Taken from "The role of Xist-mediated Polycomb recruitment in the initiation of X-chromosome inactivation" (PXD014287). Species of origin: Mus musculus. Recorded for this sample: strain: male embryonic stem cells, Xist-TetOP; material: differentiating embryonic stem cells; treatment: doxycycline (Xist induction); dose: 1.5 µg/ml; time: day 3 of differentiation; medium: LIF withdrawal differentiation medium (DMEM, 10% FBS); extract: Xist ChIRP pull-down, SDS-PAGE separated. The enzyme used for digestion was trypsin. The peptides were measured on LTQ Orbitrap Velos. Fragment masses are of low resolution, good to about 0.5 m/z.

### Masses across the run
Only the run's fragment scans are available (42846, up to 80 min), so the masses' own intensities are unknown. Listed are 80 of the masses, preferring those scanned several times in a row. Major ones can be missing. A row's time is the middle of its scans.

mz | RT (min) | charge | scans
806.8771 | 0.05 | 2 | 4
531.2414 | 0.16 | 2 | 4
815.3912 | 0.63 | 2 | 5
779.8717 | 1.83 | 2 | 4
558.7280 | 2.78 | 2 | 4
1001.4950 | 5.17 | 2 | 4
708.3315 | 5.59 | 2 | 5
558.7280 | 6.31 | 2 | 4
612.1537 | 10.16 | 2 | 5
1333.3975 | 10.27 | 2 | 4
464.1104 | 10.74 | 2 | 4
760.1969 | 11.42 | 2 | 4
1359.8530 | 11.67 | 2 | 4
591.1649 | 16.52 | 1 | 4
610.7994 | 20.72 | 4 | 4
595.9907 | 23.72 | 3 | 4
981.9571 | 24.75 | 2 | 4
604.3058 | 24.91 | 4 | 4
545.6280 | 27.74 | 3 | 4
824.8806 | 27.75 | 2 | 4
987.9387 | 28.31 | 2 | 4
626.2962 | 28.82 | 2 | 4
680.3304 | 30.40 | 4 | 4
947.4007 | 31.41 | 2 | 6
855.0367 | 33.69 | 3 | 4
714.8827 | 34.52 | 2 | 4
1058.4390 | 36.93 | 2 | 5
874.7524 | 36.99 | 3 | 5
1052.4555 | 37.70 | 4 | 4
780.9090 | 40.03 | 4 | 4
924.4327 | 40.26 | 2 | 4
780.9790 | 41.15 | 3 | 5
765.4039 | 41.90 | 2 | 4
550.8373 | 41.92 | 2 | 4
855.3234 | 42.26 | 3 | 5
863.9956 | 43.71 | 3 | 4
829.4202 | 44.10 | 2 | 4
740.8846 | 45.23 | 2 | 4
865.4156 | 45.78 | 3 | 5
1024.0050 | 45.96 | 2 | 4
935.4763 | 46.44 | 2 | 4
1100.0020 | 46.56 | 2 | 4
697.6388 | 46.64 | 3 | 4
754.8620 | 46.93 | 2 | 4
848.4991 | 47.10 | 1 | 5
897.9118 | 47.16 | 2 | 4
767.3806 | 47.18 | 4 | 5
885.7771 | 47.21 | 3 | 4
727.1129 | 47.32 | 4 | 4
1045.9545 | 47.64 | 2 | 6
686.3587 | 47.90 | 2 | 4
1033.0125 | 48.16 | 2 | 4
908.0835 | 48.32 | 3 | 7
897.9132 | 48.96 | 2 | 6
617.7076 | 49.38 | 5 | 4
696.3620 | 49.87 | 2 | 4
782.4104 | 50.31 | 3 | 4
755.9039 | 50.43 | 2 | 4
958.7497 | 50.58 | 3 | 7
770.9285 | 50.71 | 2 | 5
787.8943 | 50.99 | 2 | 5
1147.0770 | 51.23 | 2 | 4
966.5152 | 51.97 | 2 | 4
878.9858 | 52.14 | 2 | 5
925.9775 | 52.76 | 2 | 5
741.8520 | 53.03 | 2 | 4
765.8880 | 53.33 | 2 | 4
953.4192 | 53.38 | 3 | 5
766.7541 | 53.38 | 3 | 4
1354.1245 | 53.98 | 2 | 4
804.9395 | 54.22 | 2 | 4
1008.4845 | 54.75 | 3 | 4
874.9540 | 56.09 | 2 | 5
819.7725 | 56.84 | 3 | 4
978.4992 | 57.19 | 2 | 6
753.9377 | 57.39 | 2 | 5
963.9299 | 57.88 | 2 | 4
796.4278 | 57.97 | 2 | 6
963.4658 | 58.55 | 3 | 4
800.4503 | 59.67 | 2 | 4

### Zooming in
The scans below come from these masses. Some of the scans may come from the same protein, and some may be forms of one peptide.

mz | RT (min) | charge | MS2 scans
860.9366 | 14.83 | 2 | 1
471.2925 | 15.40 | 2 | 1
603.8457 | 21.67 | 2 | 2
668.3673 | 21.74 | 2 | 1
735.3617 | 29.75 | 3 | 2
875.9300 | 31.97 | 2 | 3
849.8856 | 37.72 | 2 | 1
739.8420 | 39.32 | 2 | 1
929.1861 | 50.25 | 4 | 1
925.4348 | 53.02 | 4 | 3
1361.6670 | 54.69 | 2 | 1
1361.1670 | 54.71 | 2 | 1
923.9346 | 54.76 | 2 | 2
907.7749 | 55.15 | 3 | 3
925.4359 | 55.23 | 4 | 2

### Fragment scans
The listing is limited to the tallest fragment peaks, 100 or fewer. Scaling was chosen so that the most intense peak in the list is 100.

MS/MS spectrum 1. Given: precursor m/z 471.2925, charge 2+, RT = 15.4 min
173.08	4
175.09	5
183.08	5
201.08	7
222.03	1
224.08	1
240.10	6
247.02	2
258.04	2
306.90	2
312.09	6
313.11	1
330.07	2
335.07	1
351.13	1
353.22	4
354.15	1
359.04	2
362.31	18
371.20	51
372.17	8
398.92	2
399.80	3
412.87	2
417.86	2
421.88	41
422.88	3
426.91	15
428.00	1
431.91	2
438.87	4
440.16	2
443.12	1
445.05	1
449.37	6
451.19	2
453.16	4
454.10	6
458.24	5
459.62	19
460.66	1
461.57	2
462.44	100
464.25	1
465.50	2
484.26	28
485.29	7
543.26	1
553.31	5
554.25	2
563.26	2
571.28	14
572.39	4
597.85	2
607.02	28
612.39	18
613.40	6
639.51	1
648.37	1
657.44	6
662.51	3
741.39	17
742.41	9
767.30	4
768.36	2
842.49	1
What each peak is: 175.09 y1 | 371.20 y3 | 484.26 y4 | 612.39 y5 | 741.39 y6 | 421.88 y7++ | 201.08 b2 | 458.24 b4 | 571.28 b5 | 767.30 b7 | 353.22 y3-H2O | 362.31 y6-H2O++ | 183.08 b2-H2O | 312.09 b3-H2O | 553.31 b5-H2O | 173.08 a2 | 462.44 prec-H2O++ | 372.17 y3 13C | 485.29 y4 13C | 572.39 b5 13C | 613.40 y5 13C | 742.41 y6 13C | 768.36 b7 13C
Match: VTEKIPVR
Est. probability: 95%
Source protein: Heterogeneous nuclear ribonucleoprotein U (Hnrnpu, Q8VEK3)

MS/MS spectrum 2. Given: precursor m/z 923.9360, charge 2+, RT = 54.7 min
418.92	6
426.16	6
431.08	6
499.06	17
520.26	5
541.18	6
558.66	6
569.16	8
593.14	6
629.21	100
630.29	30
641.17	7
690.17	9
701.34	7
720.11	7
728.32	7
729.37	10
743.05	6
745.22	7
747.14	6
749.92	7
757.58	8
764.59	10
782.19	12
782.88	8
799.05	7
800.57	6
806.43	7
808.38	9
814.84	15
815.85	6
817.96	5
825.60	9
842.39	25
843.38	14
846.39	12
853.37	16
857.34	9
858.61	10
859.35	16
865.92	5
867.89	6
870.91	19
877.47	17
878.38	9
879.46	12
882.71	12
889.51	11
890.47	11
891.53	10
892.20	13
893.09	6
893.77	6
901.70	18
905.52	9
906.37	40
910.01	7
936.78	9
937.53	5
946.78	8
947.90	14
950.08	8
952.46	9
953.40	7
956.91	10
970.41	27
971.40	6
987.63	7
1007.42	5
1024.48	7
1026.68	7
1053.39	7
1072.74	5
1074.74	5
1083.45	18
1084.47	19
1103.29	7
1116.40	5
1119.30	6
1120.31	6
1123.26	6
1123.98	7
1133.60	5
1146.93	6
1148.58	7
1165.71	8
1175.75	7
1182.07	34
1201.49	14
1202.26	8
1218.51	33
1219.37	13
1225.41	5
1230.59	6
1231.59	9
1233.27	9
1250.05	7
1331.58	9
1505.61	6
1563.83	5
What each peak is: 629.21 y5 | 728.32 y6 | 842.39 y7 | 970.41 y8 | 1083.45 y9 | 1230.59 y10 | 1331.58 y11 | 1505.61 y12 | 877.47 b7 | 1119.30 b9 | 1218.51 b10 | 952.46 y8-H2O | 859.35 b7-H2O | 1201.49 b10-NH3 | 630.29 y5 13C | 843.38 y7 13C | 878.38 b7 13C | 971.40 y8 13C | 1219.37 b10 13C
Match: PEDC(+71.04)TFIQNVPLEDR
Est. probability: 99%
Source protein: Heterogeneous nuclear ribonucleoprotein U (Hnrnpu, Q8VEK3)

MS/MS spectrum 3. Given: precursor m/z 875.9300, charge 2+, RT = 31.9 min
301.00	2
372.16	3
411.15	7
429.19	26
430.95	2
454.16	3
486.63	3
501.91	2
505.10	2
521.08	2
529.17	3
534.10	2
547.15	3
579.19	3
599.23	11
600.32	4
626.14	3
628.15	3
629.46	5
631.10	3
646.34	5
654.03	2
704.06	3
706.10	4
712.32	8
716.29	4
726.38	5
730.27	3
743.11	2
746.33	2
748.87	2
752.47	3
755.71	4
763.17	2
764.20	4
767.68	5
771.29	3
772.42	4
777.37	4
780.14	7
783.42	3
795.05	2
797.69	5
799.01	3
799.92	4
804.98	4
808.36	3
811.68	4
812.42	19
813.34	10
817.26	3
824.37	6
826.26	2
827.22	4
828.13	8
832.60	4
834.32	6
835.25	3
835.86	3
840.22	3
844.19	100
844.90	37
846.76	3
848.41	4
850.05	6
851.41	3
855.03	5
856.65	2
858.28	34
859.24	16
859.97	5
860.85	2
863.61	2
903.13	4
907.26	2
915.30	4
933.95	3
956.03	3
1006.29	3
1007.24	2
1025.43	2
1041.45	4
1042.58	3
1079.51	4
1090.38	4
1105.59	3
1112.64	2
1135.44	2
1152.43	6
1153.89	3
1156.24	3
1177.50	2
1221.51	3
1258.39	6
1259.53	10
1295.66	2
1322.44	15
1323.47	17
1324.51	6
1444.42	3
What each peak is: 429.19 y5 | 599.23 y7 | 712.32 y8 | 547.15 b4 | 646.34 b5 | 1152.43 b9 | 1322.44 b11 | 411.15 y5-H2O | 529.17 b4-H2O | 628.15 b5-H2O | 1135.44 b9-NH3 | 600.32 y7 13C
Match: KDC(+71.04)EVVM(+15.99)M(+15.99)IGLPGAGK
Est. probability: 90%
Source protein: Heterogeneous nuclear ribonucleoprotein U (Hnrnpu, Q8VEK3)

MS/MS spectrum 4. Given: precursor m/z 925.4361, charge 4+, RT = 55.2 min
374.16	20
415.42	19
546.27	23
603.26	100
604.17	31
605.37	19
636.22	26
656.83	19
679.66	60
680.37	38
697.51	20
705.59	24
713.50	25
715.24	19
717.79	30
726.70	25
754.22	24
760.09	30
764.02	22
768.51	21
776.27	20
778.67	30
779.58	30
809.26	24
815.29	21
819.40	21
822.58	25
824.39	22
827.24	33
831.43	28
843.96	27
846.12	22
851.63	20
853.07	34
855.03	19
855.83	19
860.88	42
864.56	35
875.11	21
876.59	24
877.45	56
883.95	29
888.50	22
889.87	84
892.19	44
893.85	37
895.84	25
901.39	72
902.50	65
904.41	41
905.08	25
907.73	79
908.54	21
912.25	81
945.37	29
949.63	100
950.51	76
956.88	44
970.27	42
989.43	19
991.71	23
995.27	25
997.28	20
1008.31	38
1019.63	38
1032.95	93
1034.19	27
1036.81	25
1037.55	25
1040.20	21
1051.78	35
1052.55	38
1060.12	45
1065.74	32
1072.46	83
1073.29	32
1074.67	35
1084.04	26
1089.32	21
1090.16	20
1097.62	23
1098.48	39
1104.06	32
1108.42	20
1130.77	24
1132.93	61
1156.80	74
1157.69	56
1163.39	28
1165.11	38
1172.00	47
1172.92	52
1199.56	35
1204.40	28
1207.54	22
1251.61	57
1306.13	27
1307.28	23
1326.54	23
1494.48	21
What each peak is: 374.16 y4 | 603.26 y7 | 831.43 y9 | 853.07 y18++ | 901.39 y19++ | 1008.31 y21++ | 1036.81 y22++ | 1072.46 y23++ | 715.24 y23+++ | 815.29 b7 | 949.63 b18++ | 1306.13 b25++ | 1156.80 b35+++ | 546.27 y6 or b5 | 1172.00 b22++ or y35+++ | 604.17 y7 13C
Match: ADLMDRLQAALDNEAGGRPAM(+15.99)EPGN(+0.98)GSLDLGGDAAGR
Est. probability: 70%
Close rivals: another sequence or form (30%)
Source protein: Heterogeneous nuclear ribonucleoprotein U (Hnrnpu, Q8VEK3), if the peptide is right

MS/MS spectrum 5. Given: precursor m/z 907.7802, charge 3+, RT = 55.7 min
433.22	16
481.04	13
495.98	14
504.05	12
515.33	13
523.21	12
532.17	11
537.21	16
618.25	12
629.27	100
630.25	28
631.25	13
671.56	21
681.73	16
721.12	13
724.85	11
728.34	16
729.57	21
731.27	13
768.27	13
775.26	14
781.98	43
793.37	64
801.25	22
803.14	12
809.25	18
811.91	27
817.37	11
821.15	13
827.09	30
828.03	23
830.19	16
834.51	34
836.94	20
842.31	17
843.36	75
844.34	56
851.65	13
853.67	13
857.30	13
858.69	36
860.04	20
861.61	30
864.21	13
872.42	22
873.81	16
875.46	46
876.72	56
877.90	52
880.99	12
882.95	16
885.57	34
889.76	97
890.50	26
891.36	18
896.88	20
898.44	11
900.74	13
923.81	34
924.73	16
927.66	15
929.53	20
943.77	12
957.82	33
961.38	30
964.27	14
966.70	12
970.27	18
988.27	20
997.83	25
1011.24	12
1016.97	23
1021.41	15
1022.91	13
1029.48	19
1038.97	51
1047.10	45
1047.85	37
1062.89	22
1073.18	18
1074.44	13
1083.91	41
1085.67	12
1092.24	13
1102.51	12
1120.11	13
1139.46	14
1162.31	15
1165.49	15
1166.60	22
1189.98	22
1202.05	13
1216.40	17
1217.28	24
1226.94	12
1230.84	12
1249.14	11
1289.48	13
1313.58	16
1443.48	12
Against scan 2, this peptide measures about 874.46 Da heavier. Shared peaks include scan 2's y5, y6, y7 and y10.
What each peak is: 532.17 y4 | 629.27 y5 | 728.34 y6 | 842.31 y7 | 1230.84 y10 | 923.81 y15++ | 1102.51 y18++ | 876.72 b14++ | 1047.10 b17++ | 875.46 b7 or y14++ | 630.25 y5 13C
Match: EKPYFPIPEDC(+71.04)TFIQNVPLEDR
Est. probability: 99%
Source protein: Heterogeneous nuclear ribonucleoprotein U (Hnrnpu, Q8VEK3)

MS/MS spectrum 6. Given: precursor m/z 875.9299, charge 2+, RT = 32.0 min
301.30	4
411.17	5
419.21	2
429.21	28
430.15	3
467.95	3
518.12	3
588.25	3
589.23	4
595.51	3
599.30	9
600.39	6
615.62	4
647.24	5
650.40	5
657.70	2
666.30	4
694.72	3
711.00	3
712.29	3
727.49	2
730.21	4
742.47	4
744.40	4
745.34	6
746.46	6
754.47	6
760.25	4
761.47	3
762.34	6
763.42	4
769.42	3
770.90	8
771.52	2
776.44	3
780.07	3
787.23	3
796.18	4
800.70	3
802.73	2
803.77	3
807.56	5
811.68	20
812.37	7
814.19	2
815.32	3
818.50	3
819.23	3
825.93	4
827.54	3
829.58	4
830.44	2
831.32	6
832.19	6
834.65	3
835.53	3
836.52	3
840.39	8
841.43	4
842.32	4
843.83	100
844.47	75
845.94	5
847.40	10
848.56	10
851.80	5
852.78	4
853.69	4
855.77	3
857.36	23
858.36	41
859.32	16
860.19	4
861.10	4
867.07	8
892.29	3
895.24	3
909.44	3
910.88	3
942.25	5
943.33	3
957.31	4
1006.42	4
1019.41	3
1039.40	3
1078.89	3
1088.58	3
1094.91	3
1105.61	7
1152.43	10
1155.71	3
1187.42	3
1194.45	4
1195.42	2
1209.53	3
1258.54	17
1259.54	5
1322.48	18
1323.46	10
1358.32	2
The same precursor as scan 3 and at about the same time. The peaks in common include scan 3's b9, b11, y5, y7 and y8.
What each peak is: 429.21 y5 | 599.30 y7 | 712.29 y8 | 1006.42 y10 | 1105.61 y11 | 811.68 y15++ | 745.34 b6 | 892.29 b7 | 1039.40 b8 | 1152.43 b9 | 1209.53 b10 | 1322.48 b11 | 411.17 y5-H2O | 1323.46 b11 13C
Match: KDC(+71.04)EVVM(+15.99)M(+15.99)IGLPGAGK
Est. probability: 99%
Source protein: Heterogeneous nuclear ribonucleoprotein U (Hnrnpu, Q8VEK3)

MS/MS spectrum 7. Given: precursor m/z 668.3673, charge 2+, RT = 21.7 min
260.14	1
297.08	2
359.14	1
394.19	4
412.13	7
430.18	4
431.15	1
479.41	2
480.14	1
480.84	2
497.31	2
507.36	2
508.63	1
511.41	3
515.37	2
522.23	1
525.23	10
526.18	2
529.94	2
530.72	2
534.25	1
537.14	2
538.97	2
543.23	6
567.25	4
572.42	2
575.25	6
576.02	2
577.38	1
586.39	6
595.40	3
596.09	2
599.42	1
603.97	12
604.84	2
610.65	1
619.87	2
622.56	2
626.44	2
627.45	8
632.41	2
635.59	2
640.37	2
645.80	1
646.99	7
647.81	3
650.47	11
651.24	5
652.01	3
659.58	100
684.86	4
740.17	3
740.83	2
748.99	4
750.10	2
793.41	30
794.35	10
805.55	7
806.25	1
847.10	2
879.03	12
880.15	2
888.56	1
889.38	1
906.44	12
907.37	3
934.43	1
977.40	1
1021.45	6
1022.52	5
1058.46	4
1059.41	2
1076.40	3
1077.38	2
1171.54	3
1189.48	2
What each peak is: 567.25 y5 | 793.41 y7 | 906.44 y8 | 1021.45 y9 | 511.41 y9++ | 575.25 y10++ | 603.97 y11++ | 543.23 b5 | 1076.40 b10 | 412.13 b4-H2O | 525.23 b5-H2O | 1058.46 b10-H2O | 1171.54 b11-H2O | 659.58 prec-H2O++ | 794.35 y7 13C | 907.37 y8 13C | 1022.52 y9 13C | 1077.38 b10 13C
Match: EGKDLPEHAVLK
Est. probability: 98%
Source protein: Heterogeneous nuclear ribonucleoprotein U (Hnrnpu, Q8VEK3)

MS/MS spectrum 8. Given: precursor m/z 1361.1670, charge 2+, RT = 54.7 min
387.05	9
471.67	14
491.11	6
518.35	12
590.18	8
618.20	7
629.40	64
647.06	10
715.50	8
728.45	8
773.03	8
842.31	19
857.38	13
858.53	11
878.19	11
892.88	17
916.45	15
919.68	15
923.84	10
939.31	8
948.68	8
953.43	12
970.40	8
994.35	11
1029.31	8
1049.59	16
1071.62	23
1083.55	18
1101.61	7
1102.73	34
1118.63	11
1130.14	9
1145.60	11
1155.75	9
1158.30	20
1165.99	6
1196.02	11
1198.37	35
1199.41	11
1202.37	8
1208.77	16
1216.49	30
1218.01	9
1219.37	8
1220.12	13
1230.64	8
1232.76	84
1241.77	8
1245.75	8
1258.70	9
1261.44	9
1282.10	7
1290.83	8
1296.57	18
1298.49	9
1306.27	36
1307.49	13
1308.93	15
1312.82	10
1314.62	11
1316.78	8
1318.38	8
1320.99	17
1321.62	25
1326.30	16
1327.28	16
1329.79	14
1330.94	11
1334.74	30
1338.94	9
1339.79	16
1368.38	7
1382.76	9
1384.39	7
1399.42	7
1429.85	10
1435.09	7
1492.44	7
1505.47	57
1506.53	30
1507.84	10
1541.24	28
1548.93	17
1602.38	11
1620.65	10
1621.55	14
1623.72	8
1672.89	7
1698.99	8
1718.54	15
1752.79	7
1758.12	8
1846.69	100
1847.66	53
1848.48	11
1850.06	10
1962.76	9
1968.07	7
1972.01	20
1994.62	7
Same neutral mass as scan 5, at another charge. The peaks in common include that scan's y5, y6, y7, y10, y15++ and y18++.
What each peak is: 629.40 y5 | 728.45 y6 | 842.31 y7 | 970.40 y8 | 1230.64 y10 | 1505.47 y12 | 1846.69 y15 | 923.84 y15++ | 1102.73 y18++ | 1232.76 y20++ | 1296.57 y21++ | 518.35 b4 | 1101.61 b9 | 1216.49 b10 | 953.43 y8-NH3 | 1314.62 y11-NH3 | 857.38 b7-H2O | 1198.37 b10-H2O | 1621.55 b13-NH3 | 1083.55 y9 or b9-H2O | 1620.65 y13 or b13-H2O | 1506.53 y12 13C | 1847.66 y15 13C
Match: EKPYFPIPEDC(+71.04)TFIQNVPLEDR
Est. probability: 99%
Source protein: Heterogeneous nuclear ribonucleoprotein U (Hnrnpu, Q8VEK3)

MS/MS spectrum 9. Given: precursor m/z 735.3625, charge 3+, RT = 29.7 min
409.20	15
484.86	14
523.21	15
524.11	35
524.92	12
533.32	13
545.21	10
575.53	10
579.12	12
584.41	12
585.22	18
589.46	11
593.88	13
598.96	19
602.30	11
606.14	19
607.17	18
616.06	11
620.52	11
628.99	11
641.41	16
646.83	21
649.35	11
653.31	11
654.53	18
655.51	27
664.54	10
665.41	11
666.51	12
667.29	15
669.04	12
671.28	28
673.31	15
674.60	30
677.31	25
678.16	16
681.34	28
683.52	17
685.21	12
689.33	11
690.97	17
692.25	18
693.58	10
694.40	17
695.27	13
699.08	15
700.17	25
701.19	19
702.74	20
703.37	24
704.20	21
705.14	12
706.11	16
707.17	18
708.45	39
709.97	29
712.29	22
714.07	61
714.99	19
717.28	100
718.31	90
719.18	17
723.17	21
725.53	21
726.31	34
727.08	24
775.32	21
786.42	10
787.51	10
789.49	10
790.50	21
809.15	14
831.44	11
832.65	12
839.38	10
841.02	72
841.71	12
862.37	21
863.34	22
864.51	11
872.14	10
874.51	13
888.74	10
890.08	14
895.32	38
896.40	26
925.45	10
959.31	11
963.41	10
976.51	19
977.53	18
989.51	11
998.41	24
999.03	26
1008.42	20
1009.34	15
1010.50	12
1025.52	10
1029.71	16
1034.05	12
What each peak is: 895.32 y8 | 1008.42 y9 | 841.02 y15++ | 1034.05 y19++ | 524.11 b5 | 598.96 b11++ | 655.51 b12++ | 1029.71 b19++ | 409.20 y3 or b4 | 524.92 b5 13C | 896.40 y8 13C | 1009.34 y9 13C
Match: HAAEN(+0.98)PGKYNILGTNTIM(+15.99)DK
Est. probability: 40%
Close rivals: HAAENPGKYN(+0.98)ILGTNTIM(+15.99)DK (30%); HAAENPGKYNILGTN(+0.98)TIM(+15.99)DK (15%)
These differ only in where the modification sits.
Source protein: Heterogeneous nuclear ribonucleoprotein U (Hnrnpu, Q8VEK3)

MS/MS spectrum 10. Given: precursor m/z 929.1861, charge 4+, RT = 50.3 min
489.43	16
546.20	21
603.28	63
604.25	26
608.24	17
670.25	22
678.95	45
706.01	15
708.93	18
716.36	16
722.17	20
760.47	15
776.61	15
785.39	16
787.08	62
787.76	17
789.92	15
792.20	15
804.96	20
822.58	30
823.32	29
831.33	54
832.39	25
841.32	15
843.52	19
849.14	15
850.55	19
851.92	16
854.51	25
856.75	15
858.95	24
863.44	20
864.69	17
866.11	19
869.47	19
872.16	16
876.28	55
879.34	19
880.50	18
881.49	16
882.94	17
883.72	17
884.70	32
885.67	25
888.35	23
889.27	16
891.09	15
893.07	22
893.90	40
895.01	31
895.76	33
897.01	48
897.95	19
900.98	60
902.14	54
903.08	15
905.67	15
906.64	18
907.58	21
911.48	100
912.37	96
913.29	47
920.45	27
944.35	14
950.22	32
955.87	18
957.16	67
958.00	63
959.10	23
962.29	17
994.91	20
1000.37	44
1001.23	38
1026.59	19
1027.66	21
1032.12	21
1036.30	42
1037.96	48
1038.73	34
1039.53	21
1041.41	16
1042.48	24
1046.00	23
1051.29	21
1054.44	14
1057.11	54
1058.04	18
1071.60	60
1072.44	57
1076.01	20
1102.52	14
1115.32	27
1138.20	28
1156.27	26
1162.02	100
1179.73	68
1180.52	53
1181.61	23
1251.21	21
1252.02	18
What each peak is: 546.20 y6 | 603.28 y7 | 716.36 y8 | 944.35 y10 | 678.95 y15++ | 900.98 y19++ | 1036.30 y22++ | 1071.60 y23++ | 822.58 b15++ | 1041.41 b20++ | 1115.32 b21++ | 1179.73 b22++ | 876.28 b25+++ | 1000.37 b29+++ | 1037.96 b30+++ | 1057.11 b31+++ | 787.08 b14++ or b22+++ | 831.33 y9 or b7 | 604.25 y7 13C
Match: ADLM(+15.99)DRLQAALDNEAGGRPAM(+15.99)EPGNGSLDLGGDAAGR
Est. probability: 99%
Source protein: Heterogeneous nuclear ribonucleoprotein U (Hnrnpu, Q8VEK3)

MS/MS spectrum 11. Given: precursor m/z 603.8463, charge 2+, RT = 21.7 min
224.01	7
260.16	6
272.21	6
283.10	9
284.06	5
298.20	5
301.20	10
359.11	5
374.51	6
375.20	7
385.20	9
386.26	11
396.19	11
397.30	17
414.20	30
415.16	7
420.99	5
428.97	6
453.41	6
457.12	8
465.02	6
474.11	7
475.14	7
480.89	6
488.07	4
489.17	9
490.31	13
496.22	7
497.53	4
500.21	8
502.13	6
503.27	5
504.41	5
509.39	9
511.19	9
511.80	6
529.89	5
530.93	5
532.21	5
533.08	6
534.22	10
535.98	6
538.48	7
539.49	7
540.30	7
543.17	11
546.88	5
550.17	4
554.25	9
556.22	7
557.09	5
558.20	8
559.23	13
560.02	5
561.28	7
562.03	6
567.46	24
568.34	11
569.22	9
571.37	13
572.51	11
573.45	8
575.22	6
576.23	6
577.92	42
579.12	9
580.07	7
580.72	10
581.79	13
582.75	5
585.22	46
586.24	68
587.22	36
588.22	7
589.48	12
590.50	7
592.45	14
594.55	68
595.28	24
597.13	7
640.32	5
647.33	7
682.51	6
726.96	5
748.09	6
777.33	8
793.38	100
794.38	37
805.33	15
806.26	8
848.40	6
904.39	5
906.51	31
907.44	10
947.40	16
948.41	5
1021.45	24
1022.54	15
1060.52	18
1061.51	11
Compared with scan 7, the neutral mass is about 129.04 Da lighter. Recurring here: that scan's y7, y8 and y9. Shifted by that mass: scan 7's b5 to 414.20 (b4 here), b10 to 947.40 (b9 here).
What each peak is: 260.16 y2 | 793.38 y7 | 906.51 y8 | 1021.45 y9 | 301.20 b3 | 414.20 b4 | 511.19 b5 | 640.32 b6 | 777.33 b7 | 848.40 b8 | 947.40 b9 | 1060.52 b10 | 283.10 b3-H2O | 396.19 b4-H2O | 386.26 a4 | 397.30 y7++ or b4-NH3 | 594.55 prec-H2O++ | 415.16 b4 13C | 794.38 y7 13C | 907.44 y8 13C | 948.41 b9 13C | 1022.54 y9 13C | 1061.51 b10 13C
Match: GKDLPEHAVLK
Est. probability: 99%
Source protein: Heterogeneous nuclear ribonucleoprotein U (Hnrnpu, Q8VEK3)

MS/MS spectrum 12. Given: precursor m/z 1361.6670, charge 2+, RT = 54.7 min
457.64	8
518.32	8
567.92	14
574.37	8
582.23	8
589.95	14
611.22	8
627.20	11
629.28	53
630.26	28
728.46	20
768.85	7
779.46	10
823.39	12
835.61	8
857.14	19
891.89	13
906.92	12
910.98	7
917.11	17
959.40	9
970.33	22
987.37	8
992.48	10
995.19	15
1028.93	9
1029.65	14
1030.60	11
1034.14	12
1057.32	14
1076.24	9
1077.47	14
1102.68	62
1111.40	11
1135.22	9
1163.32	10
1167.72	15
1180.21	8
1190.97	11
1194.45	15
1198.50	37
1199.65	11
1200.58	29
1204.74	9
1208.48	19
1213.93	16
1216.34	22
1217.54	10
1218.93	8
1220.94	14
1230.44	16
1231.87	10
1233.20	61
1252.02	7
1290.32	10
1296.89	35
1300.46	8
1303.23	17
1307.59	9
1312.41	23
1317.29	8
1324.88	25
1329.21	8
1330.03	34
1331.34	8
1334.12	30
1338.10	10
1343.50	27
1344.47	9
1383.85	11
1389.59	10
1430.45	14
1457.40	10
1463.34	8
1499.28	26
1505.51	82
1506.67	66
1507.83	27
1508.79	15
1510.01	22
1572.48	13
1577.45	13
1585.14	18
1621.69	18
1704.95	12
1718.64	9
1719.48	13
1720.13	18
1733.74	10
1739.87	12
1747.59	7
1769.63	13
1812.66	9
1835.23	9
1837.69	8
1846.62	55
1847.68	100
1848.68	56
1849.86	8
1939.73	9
What each peak is: 629.28 y5 | 728.46 y6 | 970.33 y8 | 1230.44 y10 | 1331.34 y11 | 1505.51 y12 | 1846.62 y15 | 1028.93 y17++ | 1102.68 y18++ | 1296.89 y21++ | 518.32 b4 | 1216.34 b10 | 611.22 y5-H2O | 857.14 b7-H2O | 1198.50 b10-H2O | 1733.74 b14-H2O | 630.26 y5 13C | 1199.65 b10-H2O 13C | 1217.54 b10 13C | 1506.67 y12 13C
Match: EKPYFPIPEDC(+71.04)TFIQNVPLEDR as its M+1 isotope
Est. probability: 90%
Source protein: Heterogeneous nuclear ribonucleoprotein U (Hnrnpu, Q8VEK3)

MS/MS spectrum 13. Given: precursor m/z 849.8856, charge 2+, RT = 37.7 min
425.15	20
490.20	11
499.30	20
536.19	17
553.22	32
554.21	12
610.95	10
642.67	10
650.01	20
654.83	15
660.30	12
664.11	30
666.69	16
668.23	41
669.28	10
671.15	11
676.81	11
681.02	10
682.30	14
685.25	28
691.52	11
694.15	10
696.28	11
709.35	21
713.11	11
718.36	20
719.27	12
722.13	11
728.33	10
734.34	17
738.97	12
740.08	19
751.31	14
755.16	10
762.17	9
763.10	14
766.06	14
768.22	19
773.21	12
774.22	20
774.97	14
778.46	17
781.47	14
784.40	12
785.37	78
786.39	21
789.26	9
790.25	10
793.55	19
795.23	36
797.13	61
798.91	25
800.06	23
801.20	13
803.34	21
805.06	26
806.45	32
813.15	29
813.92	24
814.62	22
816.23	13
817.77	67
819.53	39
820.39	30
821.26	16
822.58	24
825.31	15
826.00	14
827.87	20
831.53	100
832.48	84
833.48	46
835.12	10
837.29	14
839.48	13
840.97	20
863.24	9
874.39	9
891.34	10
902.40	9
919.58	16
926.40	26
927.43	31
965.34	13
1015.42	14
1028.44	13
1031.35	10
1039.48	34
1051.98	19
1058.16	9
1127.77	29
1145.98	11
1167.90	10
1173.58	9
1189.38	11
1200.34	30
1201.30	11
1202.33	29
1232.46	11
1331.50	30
What each peak is: 425.15 y3 | 553.22 y4 | 668.23 y5 | 797.13 y6 | 926.40 y7 | 1039.48 y8 | 1202.33 y9 | 1331.50 y10 | 660.30 b5 | 773.21 b6 | 902.40 b7 | 1031.35 b8 | 755.16 b6-H2O | 840.97 prec-H2O++ | 554.21 y4 13C | 669.28 y5 13C
Match: GYFEYIEEDKYSR
Est. probability: 99%
Source protein: Heterogeneous nuclear ribonucleoprotein U (Hnrnpu, Q8VEK3) (or a close relative)

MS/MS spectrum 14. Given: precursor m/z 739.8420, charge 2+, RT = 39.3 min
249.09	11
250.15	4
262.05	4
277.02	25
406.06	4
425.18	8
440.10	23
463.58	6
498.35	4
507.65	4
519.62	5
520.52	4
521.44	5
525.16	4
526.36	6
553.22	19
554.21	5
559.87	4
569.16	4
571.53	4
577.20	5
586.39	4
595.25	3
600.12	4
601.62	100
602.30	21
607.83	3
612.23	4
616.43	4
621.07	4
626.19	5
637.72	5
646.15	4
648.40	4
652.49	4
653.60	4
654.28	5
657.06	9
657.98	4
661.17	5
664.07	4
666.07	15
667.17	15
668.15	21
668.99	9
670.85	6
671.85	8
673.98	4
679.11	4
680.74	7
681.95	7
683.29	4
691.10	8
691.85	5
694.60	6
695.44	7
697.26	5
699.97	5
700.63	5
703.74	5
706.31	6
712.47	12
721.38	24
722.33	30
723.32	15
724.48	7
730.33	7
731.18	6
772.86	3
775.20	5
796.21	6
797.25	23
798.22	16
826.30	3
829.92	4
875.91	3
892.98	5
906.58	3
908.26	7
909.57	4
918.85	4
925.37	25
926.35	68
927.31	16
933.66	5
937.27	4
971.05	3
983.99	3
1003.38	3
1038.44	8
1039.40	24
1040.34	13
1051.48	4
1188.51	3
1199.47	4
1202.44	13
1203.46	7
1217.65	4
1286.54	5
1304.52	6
Against scan 13, this peptide measures about 220.09 Da lighter. The peaks in common include that scan's y3, y5, y6, y7, y8 and y9. Shifted by that mass: scan 13's b5 to 440.10 (b3 here).
What each peak is: 262.05 y2 | 425.18 y3 | 668.15 y5 | 797.25 y6 | 926.35 y7 | 1039.40 y8 | 1202.44 y9 | 601.62 y9++ | 277.02 b2 | 440.10 b3 | 1304.52 b10 | 1199.47 b9-H2O | 1286.54 b10-H2O | 249.09 a2 | 525.16 a4 | 654.28 a5 | 553.22 b4 or y4 | 668.99 y5 13C | 927.31 y7 13C | 1040.34 y8 13C | 1203.46 y9 13C
Match: FEYIEEDKYSR
Est. probability: 99%
Source protein: Heterogeneous nuclear ribonucleoprotein U (Hnrnpu, Q8VEK3) (or a close relative)

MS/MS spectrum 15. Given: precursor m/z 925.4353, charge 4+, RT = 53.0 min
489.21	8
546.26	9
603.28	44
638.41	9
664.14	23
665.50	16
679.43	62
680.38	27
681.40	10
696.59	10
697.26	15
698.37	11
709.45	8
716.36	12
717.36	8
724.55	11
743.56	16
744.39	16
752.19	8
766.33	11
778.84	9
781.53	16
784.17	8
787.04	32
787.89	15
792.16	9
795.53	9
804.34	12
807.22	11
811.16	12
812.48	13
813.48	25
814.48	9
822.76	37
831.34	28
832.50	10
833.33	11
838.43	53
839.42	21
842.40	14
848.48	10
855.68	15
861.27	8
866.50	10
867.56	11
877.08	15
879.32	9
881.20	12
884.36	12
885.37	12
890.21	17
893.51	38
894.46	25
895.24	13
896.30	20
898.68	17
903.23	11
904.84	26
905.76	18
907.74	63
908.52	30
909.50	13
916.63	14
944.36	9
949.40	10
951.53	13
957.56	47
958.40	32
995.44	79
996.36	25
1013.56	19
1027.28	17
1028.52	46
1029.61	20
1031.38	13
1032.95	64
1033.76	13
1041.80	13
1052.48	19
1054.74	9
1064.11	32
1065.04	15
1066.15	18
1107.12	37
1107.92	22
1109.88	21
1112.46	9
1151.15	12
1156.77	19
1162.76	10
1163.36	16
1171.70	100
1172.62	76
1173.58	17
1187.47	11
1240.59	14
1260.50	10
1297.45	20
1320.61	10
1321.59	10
Compared with scan 10, this peptide measures about 15.00 Da lighter. Shared peaks include scan 10's b15++, b20++, y6, y7, y8, y10 and y15++. Moved by the same mass, divided by the ion's charge: that scan's b29+++ to 995.44, y19++ to 893.51, y22++ to 1028.52, y23++ to 1064.11.
What each peak is: 489.21 y5 | 546.26 y6 | 603.28 y7 | 716.36 y8 | 944.36 y10 | 1031.38 y11 | 1260.50 y14 | 679.43 y15++ | 893.51 y19++ | 1028.52 y22++ | 1064.11 y23++ | 787.04 b14++ | 822.76 b15++ | 957.56 b18++ | 1041.80 b20++ | 1107.12 b21++ | 995.44 b29+++ | 861.27 y27-NH3+++ | 831.34 y9 or b7 | 1171.70 b22++ or y35+++
Match: ADLM(+15.99)DRLQAALDNEAGGRPAMEPGN(+0.98)GSLDLGGDAAGR
Est. probability: 90%
Source protein: Heterogeneous nuclear ribonucleoprotein U (Hnrnpu, Q8VEK3)

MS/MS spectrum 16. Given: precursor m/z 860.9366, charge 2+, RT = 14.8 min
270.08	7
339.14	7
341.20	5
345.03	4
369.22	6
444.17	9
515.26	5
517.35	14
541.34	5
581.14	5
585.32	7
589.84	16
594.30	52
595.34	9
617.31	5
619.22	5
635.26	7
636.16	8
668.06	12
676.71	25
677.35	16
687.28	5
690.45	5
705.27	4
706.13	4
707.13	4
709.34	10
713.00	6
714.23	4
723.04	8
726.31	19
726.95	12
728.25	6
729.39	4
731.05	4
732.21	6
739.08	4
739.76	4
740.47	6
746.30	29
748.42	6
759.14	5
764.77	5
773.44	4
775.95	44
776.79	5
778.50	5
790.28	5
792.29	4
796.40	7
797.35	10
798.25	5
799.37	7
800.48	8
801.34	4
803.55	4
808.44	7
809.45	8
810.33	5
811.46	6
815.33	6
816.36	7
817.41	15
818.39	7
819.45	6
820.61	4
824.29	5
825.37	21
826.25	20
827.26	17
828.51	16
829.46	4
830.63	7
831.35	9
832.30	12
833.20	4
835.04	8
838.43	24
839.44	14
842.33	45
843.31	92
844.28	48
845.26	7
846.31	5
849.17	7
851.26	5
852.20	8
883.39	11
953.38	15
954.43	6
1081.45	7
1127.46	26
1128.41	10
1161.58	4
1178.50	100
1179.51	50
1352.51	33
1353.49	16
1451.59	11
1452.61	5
What each peak is: 594.30 y4 | 709.34 y5 | 838.43 y6 | 953.38 y7 | 1081.45 y8 | 1178.50 y9 | 589.84 y9++ | 1352.51 y10 | 676.71 y10++ | 1451.59 y11 | 726.31 y11++ | 775.95 y12++ | 825.37 y13++ | 270.08 b3 | 369.22 b4 | 883.39 b8 | 1127.46 b10 | 1161.58 y9-NH3 | 341.20 a4 | 515.26 a5 | 852.20 prec-H2O++ | 595.34 y4 13C | 839.44 y6 13C | 954.43 y7 13C | 1128.41 b10 13C | 1179.51 y9 13C | 1353.49 y10 13C | 1452.61 y11 13C
Match: AVVVC(+71.04)PKDEDYKQR
Est. probability: 99%
Source protein: Heterogeneous nuclear ribonucleoprotein U (Hnrnpu, Q8VEK3)

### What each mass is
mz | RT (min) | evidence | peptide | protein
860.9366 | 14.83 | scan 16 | AVVVC(+71.04)PKDEDYKQR | Hnrnpu
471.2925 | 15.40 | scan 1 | VTEKIPVR | Hnrnpu
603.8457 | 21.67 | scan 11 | GKDLPEHAVLK | Hnrnpu
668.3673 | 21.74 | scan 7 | EGKDLPEHAVLK | Hnrnpu
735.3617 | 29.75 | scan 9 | HAAEN(+0.98)PGKYNILGTNTIM(+15.99)DK (site uncertain) | Hnrnpu
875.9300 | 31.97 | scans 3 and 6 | KDC(+71.04)EVVM(+15.99)M(+15.99)IGLPGAGK | Hnrnpu
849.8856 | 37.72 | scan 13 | GYFEYIEEDKYSR | Hnrnpu (or a close relative)
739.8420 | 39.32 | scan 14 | FEYIEEDKYSR | Hnrnpu (or a close relative)
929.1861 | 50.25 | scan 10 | ADLM(+15.99)DRLQAALDNEAGGRPAM(+15.99)EPGNGSLDLGGDAAGR | Hnrnpu
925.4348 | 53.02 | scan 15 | ADLM(+15.99)DRLQAALDNEAGGRPAMEPGN(+0.98)GSLDLGGDAAGR | Hnrnpu
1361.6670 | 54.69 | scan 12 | EKPYFPIPEDC(+71.04)TFIQNVPLEDR as its M+1 isotope | Hnrnpu
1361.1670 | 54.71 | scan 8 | EKPYFPIPEDC(+71.04)TFIQNVPLEDR | Hnrnpu
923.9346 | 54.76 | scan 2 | PEDC(+71.04)TFIQNVPLEDR | Hnrnpu
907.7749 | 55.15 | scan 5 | EKPYFPIPEDC(+71.04)TFIQNVPLEDR | Hnrnpu
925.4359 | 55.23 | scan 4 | ADLMDRLQAALDNEAGGRPAM(+15.99)EPGN(+0.98)GSLDLGGDAAGR (uncertain) | Hnrnpu, if the peptide is right

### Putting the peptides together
- Scans 1, 2, 3, 5, 6, 7, 8, 9, 10, 11, 12, 13, 14, 15 and 16: 11 peptides of Heterogeneous nuclear ribonucleoprotein U (Hnrnpu, Q8VEK3). These scans cover residues 32-68, 232-244, 316-323, 439-460, 471-486, 493-512, 579-592 and 600-611 of its 800 residues. 2 of the peptides could also come from a close relative. Scan 4 may belong here too.